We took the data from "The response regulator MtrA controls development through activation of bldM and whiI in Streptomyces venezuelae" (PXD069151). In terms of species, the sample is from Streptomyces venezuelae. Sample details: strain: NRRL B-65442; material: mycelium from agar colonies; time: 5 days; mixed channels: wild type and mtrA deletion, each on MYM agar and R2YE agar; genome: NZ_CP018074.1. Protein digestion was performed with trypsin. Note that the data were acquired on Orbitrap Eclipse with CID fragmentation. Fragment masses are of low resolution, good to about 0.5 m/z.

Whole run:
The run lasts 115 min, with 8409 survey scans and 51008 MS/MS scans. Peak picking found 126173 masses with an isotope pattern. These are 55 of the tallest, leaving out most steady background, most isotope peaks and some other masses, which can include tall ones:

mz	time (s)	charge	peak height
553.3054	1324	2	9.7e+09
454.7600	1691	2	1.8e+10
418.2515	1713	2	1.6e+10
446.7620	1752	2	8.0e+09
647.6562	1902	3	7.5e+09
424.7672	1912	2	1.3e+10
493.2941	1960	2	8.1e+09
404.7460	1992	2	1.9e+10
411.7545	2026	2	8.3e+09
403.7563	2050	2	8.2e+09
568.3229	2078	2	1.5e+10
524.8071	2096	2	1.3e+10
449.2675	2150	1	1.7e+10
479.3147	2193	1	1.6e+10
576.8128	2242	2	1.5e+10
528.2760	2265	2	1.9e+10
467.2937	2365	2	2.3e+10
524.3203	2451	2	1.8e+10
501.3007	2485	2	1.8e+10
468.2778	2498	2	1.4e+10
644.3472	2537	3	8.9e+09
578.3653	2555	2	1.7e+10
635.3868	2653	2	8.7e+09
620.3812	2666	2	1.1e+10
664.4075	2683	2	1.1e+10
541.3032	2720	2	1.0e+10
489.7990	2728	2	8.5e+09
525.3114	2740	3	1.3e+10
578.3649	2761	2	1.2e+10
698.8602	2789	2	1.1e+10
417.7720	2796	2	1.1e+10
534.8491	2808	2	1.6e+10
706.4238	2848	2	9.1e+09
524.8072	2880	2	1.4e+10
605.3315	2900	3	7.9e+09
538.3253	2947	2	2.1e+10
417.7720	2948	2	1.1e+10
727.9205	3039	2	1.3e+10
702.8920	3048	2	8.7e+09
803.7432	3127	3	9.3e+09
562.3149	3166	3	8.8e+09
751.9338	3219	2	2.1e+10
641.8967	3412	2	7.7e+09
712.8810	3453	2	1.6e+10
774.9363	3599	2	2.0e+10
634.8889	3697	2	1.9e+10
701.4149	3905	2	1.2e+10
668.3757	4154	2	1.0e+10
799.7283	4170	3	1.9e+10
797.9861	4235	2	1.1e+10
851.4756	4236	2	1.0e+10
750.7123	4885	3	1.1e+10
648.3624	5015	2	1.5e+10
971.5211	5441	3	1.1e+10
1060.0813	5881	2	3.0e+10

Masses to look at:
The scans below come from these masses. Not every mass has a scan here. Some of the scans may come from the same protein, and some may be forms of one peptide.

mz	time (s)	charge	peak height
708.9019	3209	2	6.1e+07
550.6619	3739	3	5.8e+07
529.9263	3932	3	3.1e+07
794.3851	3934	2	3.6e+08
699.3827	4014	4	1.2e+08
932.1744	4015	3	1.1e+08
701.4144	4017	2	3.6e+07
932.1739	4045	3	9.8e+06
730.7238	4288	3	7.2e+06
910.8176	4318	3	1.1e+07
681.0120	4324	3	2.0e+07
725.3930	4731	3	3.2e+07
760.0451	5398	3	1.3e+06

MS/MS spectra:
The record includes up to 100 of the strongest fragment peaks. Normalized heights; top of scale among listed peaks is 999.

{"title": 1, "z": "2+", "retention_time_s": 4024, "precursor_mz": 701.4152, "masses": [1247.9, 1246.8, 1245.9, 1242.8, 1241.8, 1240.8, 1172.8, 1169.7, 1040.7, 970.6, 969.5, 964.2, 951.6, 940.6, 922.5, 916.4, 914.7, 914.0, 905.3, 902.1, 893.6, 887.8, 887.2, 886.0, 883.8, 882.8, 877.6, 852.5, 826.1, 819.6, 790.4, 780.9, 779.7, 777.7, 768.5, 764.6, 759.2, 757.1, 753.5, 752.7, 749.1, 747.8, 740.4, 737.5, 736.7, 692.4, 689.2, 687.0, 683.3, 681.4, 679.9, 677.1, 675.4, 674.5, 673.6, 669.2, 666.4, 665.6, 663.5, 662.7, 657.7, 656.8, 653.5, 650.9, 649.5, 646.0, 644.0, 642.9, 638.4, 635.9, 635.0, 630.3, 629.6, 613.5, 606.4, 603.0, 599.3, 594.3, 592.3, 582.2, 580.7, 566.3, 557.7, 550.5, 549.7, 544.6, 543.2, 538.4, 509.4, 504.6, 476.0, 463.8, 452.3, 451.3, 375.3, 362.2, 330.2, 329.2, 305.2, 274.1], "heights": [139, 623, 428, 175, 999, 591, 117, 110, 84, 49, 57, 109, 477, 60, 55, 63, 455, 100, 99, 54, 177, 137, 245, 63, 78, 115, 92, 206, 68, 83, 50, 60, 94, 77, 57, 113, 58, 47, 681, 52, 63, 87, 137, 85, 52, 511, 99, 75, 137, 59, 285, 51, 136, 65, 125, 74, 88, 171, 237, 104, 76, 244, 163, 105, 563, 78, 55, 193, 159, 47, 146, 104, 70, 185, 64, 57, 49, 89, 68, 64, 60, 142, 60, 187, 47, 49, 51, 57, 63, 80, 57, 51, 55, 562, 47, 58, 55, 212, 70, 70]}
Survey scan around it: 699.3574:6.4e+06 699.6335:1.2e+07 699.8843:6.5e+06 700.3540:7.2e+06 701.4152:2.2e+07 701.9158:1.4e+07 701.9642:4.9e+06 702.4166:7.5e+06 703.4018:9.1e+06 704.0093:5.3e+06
Interpreted peaks:
451.3	y1 +K[+304.2071]
550.5	y2 +V
649.5	y3 +V
764.6	y4 +D
893.6	y5 +E
1040.7	y6 +F
362.2	b1 +[+304.2071]-G
509.4	b2 +F
638.4	b3 +E
753.5	b4 +D
852.5	b5 +V
951.6	b6 +V
692.4	precursor-H2O++
452.3	y1 isotope
Proposed sequence: [+304.2071]-GFEDVVK[+304.2071]
Probability correct: 0.99
From: Xaa-Pro aminopeptidase (DEJ46_19355, A0A5P2ATS3)

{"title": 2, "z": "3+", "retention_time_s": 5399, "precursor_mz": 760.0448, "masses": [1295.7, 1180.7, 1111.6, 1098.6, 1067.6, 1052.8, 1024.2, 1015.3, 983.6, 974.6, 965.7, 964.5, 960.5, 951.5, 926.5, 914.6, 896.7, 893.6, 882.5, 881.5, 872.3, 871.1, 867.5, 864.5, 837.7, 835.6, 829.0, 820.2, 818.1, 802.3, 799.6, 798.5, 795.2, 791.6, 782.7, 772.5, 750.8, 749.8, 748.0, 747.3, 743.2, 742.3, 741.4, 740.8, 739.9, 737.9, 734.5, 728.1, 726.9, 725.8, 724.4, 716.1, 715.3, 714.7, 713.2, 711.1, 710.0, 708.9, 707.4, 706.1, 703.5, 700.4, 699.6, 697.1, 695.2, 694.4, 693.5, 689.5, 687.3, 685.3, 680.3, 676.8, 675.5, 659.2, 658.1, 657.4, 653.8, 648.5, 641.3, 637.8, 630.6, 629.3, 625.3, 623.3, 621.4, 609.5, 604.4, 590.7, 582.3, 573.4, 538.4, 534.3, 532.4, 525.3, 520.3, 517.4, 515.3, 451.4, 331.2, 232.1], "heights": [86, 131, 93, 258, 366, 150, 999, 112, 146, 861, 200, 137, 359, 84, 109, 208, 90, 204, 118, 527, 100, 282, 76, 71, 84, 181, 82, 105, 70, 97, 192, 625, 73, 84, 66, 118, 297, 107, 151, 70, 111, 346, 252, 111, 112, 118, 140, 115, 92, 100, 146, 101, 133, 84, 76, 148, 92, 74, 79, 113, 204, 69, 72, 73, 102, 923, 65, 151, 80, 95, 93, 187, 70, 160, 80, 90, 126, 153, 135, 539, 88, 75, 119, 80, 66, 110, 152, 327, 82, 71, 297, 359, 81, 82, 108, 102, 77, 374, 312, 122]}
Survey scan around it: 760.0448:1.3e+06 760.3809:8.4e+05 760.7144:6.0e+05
Interpreted peaks:
232.1	y2 +GR
331.2	y3 +V
517.4	y4 +W
741.4	y6 +E[-18.0106]L
798.5	y7 +G
926.5	y8 +Q
983.6	y9 +G
1098.6	y10 +D
699.6	y12++ +WL
837.7	y14++ +EF
734.5	b4
1067.6	b6 +FW
534.3	b6++
1180.7	b7 +L
1295.7	b8 +D
648.5	b8++
676.8	b9++ +G
974.6	b14++
1024.2	b15++ +V
1052.8	b16++ +G
724.4	y6-NH3
864.5	b5-NH3
520.3	a2
881.5	b5 or b13++
799.6	y7 isotope
Proposed sequence: [+304.2071]-ENGEFWLDGQGE[-18.0106]LWVGR
Probability correct: 0.90
From: Xaa-Pro aminopeptidase (DEJ46_19355, A0A5P2ATS3)

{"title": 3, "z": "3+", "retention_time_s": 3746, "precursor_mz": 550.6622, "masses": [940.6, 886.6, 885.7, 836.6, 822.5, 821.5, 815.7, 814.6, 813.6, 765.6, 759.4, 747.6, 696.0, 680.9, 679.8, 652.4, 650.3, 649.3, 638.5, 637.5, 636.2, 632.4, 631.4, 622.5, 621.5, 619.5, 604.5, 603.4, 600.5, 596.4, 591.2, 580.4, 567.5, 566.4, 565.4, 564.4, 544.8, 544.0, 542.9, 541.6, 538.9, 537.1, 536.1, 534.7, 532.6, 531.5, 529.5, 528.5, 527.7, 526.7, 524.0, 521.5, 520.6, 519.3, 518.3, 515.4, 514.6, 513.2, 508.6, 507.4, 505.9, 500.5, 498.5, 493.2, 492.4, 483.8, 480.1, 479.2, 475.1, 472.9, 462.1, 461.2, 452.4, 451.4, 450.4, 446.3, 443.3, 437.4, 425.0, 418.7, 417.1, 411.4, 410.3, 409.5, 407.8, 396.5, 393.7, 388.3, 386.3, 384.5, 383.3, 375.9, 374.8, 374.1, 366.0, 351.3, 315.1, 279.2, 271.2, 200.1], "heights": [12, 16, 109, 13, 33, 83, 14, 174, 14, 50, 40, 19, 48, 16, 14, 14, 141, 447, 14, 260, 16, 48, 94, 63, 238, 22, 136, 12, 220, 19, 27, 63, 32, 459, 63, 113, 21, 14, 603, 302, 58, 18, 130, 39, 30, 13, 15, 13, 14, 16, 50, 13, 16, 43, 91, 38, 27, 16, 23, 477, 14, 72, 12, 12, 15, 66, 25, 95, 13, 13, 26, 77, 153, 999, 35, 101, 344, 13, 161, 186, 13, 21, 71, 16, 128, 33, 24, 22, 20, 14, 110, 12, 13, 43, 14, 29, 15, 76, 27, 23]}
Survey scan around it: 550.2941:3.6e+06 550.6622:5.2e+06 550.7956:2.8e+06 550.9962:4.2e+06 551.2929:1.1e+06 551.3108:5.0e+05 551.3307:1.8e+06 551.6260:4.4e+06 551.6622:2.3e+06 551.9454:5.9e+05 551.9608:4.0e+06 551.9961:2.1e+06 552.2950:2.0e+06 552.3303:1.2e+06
Interpreted peaks:
451.4	y1 +K[+304.2071]
566.4	y2 +D
637.5	y3 +A
765.6	y4 +Q
383.3	y4++
418.7	y5++ +A
524.0	y7++ +PI
604.5	b3 +[+304.2071]-DLA
814.6	b5 +PI
407.8	b5++
885.7	b6 +A
443.3	b6++
507.4	b7++ +Q
542.9	b8++ +A
600.5	b9++ +D
452.4	y1 isotope
567.5	y2 isotope
638.5	y3 isotope
815.7	b5 isotope
886.6	b6 isotope
Proposed sequence: [+304.2071]-DLAPIAQADK[+304.2071]
Probability correct: 0.95
From: Xaa-Pro aminopeptidase (DEJ46_19355, A0A5P2ATS3)

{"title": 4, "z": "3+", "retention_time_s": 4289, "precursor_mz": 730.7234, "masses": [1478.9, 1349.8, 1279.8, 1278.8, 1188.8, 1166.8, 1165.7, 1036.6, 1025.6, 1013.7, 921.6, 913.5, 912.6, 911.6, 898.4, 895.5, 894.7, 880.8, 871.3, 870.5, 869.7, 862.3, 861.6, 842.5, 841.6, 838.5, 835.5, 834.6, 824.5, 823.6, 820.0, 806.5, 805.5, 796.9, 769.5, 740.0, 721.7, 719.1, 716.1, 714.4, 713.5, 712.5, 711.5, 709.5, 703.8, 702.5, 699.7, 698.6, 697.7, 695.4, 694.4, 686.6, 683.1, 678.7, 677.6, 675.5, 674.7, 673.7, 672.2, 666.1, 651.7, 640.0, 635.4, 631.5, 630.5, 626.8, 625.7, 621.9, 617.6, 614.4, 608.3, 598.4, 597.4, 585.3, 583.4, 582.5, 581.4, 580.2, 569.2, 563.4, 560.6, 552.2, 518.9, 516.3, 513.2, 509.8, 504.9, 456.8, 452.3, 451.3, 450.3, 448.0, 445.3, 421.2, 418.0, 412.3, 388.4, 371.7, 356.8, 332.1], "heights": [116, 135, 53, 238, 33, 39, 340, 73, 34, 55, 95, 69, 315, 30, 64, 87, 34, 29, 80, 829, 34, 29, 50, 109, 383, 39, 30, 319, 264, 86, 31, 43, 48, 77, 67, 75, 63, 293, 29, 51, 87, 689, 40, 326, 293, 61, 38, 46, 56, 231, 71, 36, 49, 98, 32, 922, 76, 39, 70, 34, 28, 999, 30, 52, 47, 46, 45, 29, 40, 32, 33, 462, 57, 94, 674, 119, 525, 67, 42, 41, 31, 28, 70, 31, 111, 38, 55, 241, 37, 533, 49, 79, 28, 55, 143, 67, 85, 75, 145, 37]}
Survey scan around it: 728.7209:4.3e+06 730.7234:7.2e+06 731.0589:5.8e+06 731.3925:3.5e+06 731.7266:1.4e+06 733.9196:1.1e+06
Interpreted peaks:
451.3	y1 +K[+304.2071]
598.4	y2 +M[+15.9949]
712.5	y3 +N
356.8	y3++
841.6	y4 +E
912.6	y5 +A
456.8	y5++
1025.6	y6 +L
513.2	y6++
635.4	y8++ +DE
805.5	y12++
581.4	b2 +[+304.2071]-LY
834.6	b5 +PGV
418.0	b5++
921.6	b6 +S
1036.6	b7 +D
518.9	b7++
1165.7	b8 +E
583.4	b8++
1278.8	b9 +L
640.0	b9++
1349.8	b10 +A
675.5	b10++
1478.9	b11 +E
740.0	b11++
870.5	b13++ +NM[+15.9949]
695.4	y3-NH3
823.6	y4-H2O
824.5	y4-NH3
895.5	y5-NH3
563.4	b2-H2O
678.7	b3 or y9++
452.3	y1 isotope
582.5	b2 isotope
713.5	y3 isotope
835.5	b5 isotope
842.5	y4 isotope
913.5	y5 isotope
1166.8	b8 isotope
1279.8	b9 isotope
Proposed sequence: [+304.2071]-LYPGVSDELAENM[+15.9949]K[+304.2071]
Probability correct: 0.99
From: Xaa-Pro aminopeptidase (DEJ46_19355, A0A5P2ATS3)

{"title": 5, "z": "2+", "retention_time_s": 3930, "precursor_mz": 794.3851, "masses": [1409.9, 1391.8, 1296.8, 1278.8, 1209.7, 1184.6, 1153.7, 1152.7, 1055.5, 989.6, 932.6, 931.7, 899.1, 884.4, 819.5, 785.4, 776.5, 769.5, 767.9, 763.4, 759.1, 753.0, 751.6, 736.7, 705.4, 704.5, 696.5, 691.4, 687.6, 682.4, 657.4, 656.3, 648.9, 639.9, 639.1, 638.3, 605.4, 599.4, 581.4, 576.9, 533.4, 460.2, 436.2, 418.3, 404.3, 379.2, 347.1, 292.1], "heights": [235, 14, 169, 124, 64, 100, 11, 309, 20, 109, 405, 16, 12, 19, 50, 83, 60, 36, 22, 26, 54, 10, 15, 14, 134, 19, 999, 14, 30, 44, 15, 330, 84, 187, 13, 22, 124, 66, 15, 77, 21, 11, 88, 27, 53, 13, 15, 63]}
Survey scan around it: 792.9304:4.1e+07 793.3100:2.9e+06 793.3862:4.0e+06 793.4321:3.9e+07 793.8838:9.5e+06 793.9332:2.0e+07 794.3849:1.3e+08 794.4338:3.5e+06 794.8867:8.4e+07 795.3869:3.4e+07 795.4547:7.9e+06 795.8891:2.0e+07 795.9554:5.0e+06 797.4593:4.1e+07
Interpreted peaks:
292.1	y2 +IC[+57.0215]
436.2	y4 +GS
599.4	y5 +Y
656.3	y6 +G
769.5	y7 +I
1055.5	y10 +GND
1184.6	y11 +E
404.3	b1 +[+304.2071]-V
533.4	b2 +E
704.5	b4 +GN
819.5	b5 +D
932.6	b6 +I
989.6	b7 +G
1152.7	b8 +Y
1209.7	b9 +G
1296.8	b10 +S
1409.9	b11 +I
418.3	y4-H2O
638.3	y6-H2O
687.6	b4-NH3
1278.8	b10-H2O
1391.8	b11-H2O
785.4	precursor-H2O++
657.4	y6 isotope
1153.7	b8 isotope
Proposed sequence: [+304.2071]-VEGNDIGYGSIC[+57.0215]
Probability correct: 0.99
From: Xaa-Pro aminopeptidase (DEJ46_19355, A0A5P2ATS3)

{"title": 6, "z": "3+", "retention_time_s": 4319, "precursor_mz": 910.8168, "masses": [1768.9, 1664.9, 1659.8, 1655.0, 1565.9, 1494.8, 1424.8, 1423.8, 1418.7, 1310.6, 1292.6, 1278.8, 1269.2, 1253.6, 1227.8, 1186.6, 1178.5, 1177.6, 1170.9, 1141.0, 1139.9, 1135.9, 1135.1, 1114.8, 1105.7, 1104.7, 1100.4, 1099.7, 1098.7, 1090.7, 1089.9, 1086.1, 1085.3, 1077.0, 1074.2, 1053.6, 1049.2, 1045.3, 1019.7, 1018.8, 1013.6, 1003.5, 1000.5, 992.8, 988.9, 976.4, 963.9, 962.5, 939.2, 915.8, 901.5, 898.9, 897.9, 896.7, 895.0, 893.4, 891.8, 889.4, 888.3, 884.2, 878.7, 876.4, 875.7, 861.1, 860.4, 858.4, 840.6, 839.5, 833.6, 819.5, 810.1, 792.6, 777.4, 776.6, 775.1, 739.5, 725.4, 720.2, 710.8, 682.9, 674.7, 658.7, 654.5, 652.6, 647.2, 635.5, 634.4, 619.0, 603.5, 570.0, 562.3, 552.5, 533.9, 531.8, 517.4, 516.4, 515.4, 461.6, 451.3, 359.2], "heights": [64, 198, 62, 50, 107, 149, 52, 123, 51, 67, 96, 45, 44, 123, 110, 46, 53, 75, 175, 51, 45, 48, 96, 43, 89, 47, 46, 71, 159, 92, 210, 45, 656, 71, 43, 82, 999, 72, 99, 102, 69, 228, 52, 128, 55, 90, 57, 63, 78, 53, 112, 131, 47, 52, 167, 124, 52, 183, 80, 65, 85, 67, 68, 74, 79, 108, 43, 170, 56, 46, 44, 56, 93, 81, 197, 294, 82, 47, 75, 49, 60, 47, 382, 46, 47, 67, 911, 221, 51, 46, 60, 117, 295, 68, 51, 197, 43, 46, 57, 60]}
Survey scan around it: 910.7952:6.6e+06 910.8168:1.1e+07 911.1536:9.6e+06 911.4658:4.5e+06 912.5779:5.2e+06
Interpreted peaks:
634.4	y6
533.9	y7++ +K[+304.2071]
654.5	y10++ +AAV
739.5	y12++ +GI
839.5	y14++ +EA
939.2	y16++ +AQ
1003.5	y17++ +E
1085.3	y18++ +Y
1227.8	y21++ +DAV
562.3	b5
725.4	b6 +Y
1053.6	b9 +EAQ
1253.6	b11 +EA
1310.6	b12 +G
1423.8	b13 +I
1494.8	b14 +A
1565.9	b15 +A
1664.9	b16 +V
1049.2	b17++ +K[+304.2071]
1278.8	b22++
1292.6	b12-H2O
635.5	y6 isotope
1424.8	b13 isotope
Proposed sequence: IYDAVYEAQEAGIAAVK[+304.2071]PGAAYR
Probability correct: 0.99
From: Xaa-Pro aminopeptidase (DEJ46_19355, A0A5P2ATS3)

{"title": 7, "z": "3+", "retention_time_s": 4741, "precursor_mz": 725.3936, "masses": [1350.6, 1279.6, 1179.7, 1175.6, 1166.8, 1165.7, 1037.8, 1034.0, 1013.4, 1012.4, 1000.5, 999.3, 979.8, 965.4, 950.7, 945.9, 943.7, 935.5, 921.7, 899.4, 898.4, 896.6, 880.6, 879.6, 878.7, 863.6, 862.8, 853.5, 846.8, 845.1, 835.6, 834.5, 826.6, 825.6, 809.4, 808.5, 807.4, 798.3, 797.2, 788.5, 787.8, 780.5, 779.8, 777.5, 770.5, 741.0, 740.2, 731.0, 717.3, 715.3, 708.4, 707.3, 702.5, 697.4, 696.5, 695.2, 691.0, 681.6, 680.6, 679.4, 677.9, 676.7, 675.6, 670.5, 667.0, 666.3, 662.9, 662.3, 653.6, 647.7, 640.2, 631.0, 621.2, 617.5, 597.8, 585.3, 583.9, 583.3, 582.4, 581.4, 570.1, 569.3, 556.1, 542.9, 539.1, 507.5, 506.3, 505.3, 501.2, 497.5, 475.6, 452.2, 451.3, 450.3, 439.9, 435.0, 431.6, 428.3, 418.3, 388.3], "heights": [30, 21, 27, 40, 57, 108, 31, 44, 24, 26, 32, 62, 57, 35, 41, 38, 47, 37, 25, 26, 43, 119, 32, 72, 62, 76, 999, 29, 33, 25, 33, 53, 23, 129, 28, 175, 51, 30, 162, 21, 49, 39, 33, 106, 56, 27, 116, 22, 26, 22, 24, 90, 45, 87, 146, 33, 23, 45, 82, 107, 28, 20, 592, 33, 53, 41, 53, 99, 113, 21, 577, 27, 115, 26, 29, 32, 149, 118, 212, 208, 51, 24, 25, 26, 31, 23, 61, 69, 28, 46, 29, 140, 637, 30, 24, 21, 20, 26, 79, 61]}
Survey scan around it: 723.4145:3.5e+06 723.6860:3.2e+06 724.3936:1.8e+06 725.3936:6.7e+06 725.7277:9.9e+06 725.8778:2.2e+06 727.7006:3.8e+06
Relative to scan 4, this peptide measures about 15.99 Da lighter. The peaks in common include scan 4's b2, b5, b6, b8, b9++, b10++ and y1. Shifted by that mass, divided by the ion's charge: that scan's b13++ to 862.8, y2 to 582.4, y3 to 696.5, y4 to 825.6, y5 to 896.6.
Interpreted peaks:
451.3	y1 +K[+304.2071]
582.4	y2 +M
696.5	y3 +N
825.6	y4 +E
896.6	y5 +A
418.3	b1 +[+304.2071]-L
581.4	b2 +Y
834.5	b5 +PGV
921.7	b6 +S
1165.7	b8 +DE
640.2	b9++ +L
675.6	b10++ +A
797.2	b12++ +EN
862.8	b13++ +M
679.4	y3-NH3
808.5	y4-NH3
662.3	y9-H2O++ or y9-NH3++
740.2	b11++ or y11-H2O++
452.2	y1 isotope
809.4	y4-NH3 isotope
826.6	y4 isotope
835.6	b5 isotope
1166.8	b8 isotope
Proposed sequence: [+304.2071]-LYPGVSDELAENMK[+304.2071]
Probability correct: 0.99
From: Xaa-Pro aminopeptidase (DEJ46_19355, A0A5P2ATS3)

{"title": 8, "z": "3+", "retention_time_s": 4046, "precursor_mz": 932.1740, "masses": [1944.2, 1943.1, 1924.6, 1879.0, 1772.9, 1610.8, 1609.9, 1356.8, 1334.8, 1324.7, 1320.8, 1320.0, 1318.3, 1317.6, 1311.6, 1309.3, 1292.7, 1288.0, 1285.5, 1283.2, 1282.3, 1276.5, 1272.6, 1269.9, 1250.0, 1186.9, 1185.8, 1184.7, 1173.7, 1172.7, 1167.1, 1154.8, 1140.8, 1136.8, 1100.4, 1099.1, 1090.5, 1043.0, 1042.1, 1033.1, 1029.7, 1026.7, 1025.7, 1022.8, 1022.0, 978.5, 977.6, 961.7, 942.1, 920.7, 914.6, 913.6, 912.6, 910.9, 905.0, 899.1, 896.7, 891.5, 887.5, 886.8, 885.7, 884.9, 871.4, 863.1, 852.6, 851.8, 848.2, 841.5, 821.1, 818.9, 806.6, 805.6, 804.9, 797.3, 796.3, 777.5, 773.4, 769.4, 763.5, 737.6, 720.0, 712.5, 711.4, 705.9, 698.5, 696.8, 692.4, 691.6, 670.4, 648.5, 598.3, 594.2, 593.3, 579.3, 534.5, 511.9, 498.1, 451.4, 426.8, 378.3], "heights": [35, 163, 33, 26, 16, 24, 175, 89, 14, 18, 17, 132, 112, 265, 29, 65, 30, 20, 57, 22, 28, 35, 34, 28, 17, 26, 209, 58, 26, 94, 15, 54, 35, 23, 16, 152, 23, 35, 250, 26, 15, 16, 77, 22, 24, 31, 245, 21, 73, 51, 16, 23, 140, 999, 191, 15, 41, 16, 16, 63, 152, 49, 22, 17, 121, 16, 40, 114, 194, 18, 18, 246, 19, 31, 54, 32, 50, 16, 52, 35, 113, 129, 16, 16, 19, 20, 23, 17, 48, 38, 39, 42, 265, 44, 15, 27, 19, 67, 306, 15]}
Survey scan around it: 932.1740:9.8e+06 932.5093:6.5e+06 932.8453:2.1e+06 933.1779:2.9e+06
Compared with scan 4, the neutral mass is about 604.35 Da heavier. Shared peaks include that scan's y1, y2, y3, y4, y5, y6 and y12++. Shifted by that mass, divided by the ion's charge: that scan's b2 to 1185.8 (b5 here), b5++ to 720.0 (b8++ here), b7++ to 821.1 (b10++ here), b8++ to 885.7 (b11++ here), b9++ to 942.1 (b12++ here).
Interpreted peaks:
451.4	y1 +K[+304.2071]
598.3	y2 +M[+15.9949]
712.5	y3 +N
841.5	y4 +E
912.6	y5 +A
1025.7	y6 +L
1154.8	y7 +E
1269.9	y8 +D
1356.8	y9 +S
1609.9	y12 +PGV
805.6	y12++
1943.1	y15 +GLY
737.6	b1 +[+304.2071]-K[+304.2071]
852.6	b2 +N[+0.9840]
426.8	b2++
1185.8	b5 +GLY
593.3	b5++
720.0	b8++ +PGV
763.5	b9++ +S
821.1	b10++ +D
885.7	b11++ +E
942.1	b12++ +L
977.6	b13++ +A
1042.1	b14++ +E
1099.1	b15++ +N
1172.7	b16++ +M[+15.9949]
1136.8	y7-H2O
913.6	y5 isotope
1026.7	y6 isotope
1186.9	b5 isotope
1610.8	y12 isotope
1944.2	y15 isotope
Proposed sequence: [+304.2071]-K[+304.2071]N[+0.9840]GLYPGVSDELAENM[+15.9949]K[+304.2071]
Probability correct: 0.98
From: Xaa-Pro aminopeptidase (DEJ46_19355, A0A5P2ATS3)

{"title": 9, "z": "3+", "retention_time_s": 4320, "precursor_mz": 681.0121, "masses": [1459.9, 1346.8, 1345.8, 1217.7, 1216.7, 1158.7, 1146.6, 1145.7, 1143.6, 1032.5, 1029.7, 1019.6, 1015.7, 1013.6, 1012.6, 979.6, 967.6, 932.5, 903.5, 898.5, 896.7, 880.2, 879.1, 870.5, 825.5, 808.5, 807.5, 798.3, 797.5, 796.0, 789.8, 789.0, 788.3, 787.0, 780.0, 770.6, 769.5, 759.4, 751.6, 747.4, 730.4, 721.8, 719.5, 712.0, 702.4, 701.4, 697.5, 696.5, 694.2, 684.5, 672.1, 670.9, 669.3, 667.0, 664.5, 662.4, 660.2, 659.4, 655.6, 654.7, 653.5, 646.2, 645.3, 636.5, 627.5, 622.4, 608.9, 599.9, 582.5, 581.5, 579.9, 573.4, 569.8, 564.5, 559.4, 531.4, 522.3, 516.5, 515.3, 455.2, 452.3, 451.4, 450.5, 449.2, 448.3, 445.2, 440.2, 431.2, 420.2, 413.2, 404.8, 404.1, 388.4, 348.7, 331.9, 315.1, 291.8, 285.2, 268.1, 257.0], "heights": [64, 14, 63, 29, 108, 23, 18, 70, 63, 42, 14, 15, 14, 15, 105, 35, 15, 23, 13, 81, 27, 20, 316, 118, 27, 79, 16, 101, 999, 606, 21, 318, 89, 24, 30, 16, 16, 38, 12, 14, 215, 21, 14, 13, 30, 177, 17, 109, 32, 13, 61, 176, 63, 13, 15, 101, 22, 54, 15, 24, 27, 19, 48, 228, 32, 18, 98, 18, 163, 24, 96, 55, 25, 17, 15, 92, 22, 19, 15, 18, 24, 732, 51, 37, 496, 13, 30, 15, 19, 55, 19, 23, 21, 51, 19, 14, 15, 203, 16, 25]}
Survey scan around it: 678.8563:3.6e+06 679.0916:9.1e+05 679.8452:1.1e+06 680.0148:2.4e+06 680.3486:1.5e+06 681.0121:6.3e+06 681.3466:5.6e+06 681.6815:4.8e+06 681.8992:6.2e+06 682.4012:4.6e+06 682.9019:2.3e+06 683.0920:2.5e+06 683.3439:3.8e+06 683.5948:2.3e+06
Relative to scan 7, the neutral mass is about 133.14 Da lighter. Recurring here: scan 7's y1, y2, y3, y4 and y5. Shifted by that mass, divided by the ion's charge: scan 7's b1 to 285.2 (b3 here), b2 to 448.3 (b4 here), b5 to 701.4 (b7 here), b8 to 1032.5 (b10 here), b9++ to 573.4 (b11++ here).
Interpreted peaks:
451.4	y1 +K[+304.2071]
582.5	y2 +M
696.5	y3 +N
825.5	y4 +E
896.7	y5 +A
627.5	y8++ +DEL
670.9	y9++ +S
797.5	y12++ +PGV
879.1	y13++ +Y
285.2	b3 +NGL
448.3	b4 +Y
701.4	b7 +PGV
903.5	b9 +SD
1032.5	b10 +E
1145.7	b11 +L
573.4	b11++
1216.7	b12 +A
608.9	b12++
1345.8	b13 +E
1459.9	b14 +N
730.4	b14++
796.0	b15++ +M
808.5	y4-NH3
787.0	b15-H2O++
449.2	b4 isotope
697.5	y3 isotope
702.4	b7 isotope
1146.6	b11 isotope
1217.7	b12 isotope
1346.8	b13 isotope
Proposed sequence: NGLYPGVSDELAENMK[+304.2071]
Probability correct: 0.99
From: Xaa-Pro aminopeptidase (DEJ46_19355, A0A5P2ATS3)

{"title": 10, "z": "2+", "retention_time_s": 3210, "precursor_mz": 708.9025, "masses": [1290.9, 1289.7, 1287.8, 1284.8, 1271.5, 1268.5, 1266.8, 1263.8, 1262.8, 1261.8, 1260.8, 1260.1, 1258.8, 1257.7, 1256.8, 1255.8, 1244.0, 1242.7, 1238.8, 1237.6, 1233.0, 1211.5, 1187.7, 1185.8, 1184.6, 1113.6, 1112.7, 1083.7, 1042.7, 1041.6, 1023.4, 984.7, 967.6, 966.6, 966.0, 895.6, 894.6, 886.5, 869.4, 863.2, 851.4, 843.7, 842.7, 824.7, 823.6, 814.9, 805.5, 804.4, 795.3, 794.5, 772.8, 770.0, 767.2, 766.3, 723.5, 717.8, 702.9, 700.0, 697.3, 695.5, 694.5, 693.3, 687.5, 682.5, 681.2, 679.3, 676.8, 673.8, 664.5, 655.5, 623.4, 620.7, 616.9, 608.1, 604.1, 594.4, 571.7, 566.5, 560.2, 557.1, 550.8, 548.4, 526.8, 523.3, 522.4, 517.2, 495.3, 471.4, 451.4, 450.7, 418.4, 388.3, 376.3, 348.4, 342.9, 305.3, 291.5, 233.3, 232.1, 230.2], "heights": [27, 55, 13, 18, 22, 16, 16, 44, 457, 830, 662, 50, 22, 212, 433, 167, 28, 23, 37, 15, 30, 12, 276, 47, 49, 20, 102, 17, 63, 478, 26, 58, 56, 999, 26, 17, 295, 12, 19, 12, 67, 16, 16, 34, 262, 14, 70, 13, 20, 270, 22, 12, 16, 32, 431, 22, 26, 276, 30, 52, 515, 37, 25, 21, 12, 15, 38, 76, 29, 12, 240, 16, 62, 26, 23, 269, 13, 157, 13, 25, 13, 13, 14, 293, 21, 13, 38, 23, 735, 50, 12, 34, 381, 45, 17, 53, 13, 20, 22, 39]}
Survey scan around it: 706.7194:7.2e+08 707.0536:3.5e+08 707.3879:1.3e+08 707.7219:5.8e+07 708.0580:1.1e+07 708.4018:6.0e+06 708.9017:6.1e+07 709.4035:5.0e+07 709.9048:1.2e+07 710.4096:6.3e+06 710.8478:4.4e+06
Interpreted peaks:
451.4	y1 +K[+304.2071]
623.4	y3 +GD
694.5	y4 +A
823.6	y5 +E
894.6	y6 +A
1041.6	y7 +F
376.3	b1 +[+304.2071]-A
523.3	b2 +F
594.4	b3 +A
723.5	b4 +E
794.5	b5 +A
851.4	b6 +G
966.6	b7 +D
805.5	y5-H2O
348.4	a1
495.3	a2
566.5	y2 or a3
700.0	precursor-H2O++
795.3	b5 isotope
824.7	y5 isotope
895.6	y6 isotope
967.6	b7 isotope
1042.7	y7 isotope
Proposed sequence: [+304.2071]-AFAEAGDK[+304.2071]
Probability correct: 0.99
From: 3-oxoacyl-[acyl-carrier-protein] reductase (fabG, A0A5P2AZK8)

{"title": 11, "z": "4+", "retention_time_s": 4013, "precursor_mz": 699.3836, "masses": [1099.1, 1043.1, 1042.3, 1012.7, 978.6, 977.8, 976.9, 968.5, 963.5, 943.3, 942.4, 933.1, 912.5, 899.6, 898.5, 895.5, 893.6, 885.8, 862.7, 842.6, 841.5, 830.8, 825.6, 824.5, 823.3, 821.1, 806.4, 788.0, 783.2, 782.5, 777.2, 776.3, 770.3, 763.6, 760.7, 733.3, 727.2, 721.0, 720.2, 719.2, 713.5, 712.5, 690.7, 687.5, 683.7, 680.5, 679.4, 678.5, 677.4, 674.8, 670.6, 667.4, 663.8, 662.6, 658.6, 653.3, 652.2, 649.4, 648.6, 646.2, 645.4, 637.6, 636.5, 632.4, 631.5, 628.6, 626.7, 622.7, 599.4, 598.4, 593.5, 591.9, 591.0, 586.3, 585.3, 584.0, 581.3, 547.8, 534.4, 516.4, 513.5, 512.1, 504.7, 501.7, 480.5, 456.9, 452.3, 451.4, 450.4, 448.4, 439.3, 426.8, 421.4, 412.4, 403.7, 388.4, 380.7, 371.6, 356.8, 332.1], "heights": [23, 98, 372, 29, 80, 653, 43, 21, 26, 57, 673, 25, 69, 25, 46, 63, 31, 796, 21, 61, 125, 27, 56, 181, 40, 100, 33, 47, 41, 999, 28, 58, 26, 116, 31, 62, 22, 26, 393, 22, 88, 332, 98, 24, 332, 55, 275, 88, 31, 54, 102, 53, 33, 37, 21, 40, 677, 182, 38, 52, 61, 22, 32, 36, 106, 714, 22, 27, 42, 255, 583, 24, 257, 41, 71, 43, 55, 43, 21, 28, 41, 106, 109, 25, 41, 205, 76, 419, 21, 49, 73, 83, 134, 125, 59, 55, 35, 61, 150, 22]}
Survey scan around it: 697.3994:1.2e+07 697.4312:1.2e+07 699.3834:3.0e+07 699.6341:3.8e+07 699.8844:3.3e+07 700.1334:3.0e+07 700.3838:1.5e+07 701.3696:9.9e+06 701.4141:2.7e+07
Same neutral mass as scan 8, at another charge. The peaks in common include that scan's b12++, b13++, b14++, y1, y2, y3, y4 and y5.
Interpreted peaks:
451.4	y1 +K[+304.2071]
598.4	y2 +M[+15.9949]
712.5	y3 +N
356.8	y3++
841.5	y4 +E
421.4	y4++
912.5	y5 +A
456.9	y5++
426.8	b2++ +[+304.2071]-K[+304.2071]N[+0.9840]
512.1	b4++ +GL
593.5	b5++ +Y
720.2	b8++ +PGV
763.6	b9++ +S
821.1	b10++ +D
885.8	b11++ +E
942.4	b12++ +L
977.8	b13++ +A
1042.3	b14++ +E
824.5	y4-NH3 or a2
452.3	y1 isotope
599.4	y2 isotope
713.5	y3 isotope
842.6	y4 isotope
Proposed sequence: [+304.2071]-K[+304.2071]N[+0.9840]GLYPGVSDELAENM[+15.9949]K[+304.2071]
Probability correct: 0.98
From: Xaa-Pro aminopeptidase (DEJ46_19355, A0A5P2ATS3)

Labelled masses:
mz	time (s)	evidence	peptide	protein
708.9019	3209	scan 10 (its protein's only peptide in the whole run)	[+304.2071]-AFAEAGDK[+304.2071]	fabG (rests on one peptide)
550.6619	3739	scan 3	[+304.2071]-DLAPIAQADK[+304.2071]	Xaa-Pro aminopeptidase (A0A5P2ATS3)
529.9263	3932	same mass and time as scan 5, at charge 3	[+304.2071]-VEGNDIGYGSIC[+57.0215]	Xaa-Pro aminopeptidase (A0A5P2ATS3)
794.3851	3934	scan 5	[+304.2071]-VEGNDIGYGSIC[+57.0215]	Xaa-Pro aminopeptidase (A0A5P2ATS3)
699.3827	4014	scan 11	[+304.2071]-K[+304.2071]N[+0.9840]GLYPGVSDELAENM[+15.9949]K[+304.2071]	Xaa-Pro aminopeptidase (A0A5P2ATS3)
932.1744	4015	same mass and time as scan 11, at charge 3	[+304.2071]-K[+304.2071]N[+0.9840]GLYPGVSDELAENM[+15.9949]K[+304.2071]	Xaa-Pro aminopeptidase (A0A5P2ATS3)
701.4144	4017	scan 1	[+304.2071]-GFEDVVK[+304.2071]	Xaa-Pro aminopeptidase (A0A5P2ATS3)
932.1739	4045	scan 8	[+304.2071]-K[+304.2071]N[+0.9840]GLYPGVSDELAENM[+15.9949]K[+304.2071]	Xaa-Pro aminopeptidase (A0A5P2ATS3)
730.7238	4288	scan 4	[+304.2071]-LYPGVSDELAENM[+15.9949]K[+304.2071]	Xaa-Pro aminopeptidase (A0A5P2ATS3)
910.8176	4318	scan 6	IYDAVYEAQEAGIAAVK[+304.2071]PGAAYR	Xaa-Pro aminopeptidase (A0A5P2ATS3)
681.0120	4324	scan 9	NGLYPGVSDELAENMK[+304.2071]	Xaa-Pro aminopeptidase (A0A5P2ATS3)
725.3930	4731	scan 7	[+304.2071]-LYPGVSDELAENMK[+304.2071]	Xaa-Pro aminopeptidase (A0A5P2ATS3)
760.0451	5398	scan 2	[+304.2071]-ENGEFWLDGQGE[-18.0106]LWVGR	Xaa-Pro aminopeptidase (A0A5P2ATS3)

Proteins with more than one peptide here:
- Scans 1, 2, 3, 4, 5, 6, 7, 8, 9 and 11: 8 peptides of Xaa-Pro aminopeptidase (DEJ46_19355, A0A5P2ATS3). These scans cover residues 23-39, 49-58, 135-151, 238-244, 267-278 and 335-357 of its 488 residues.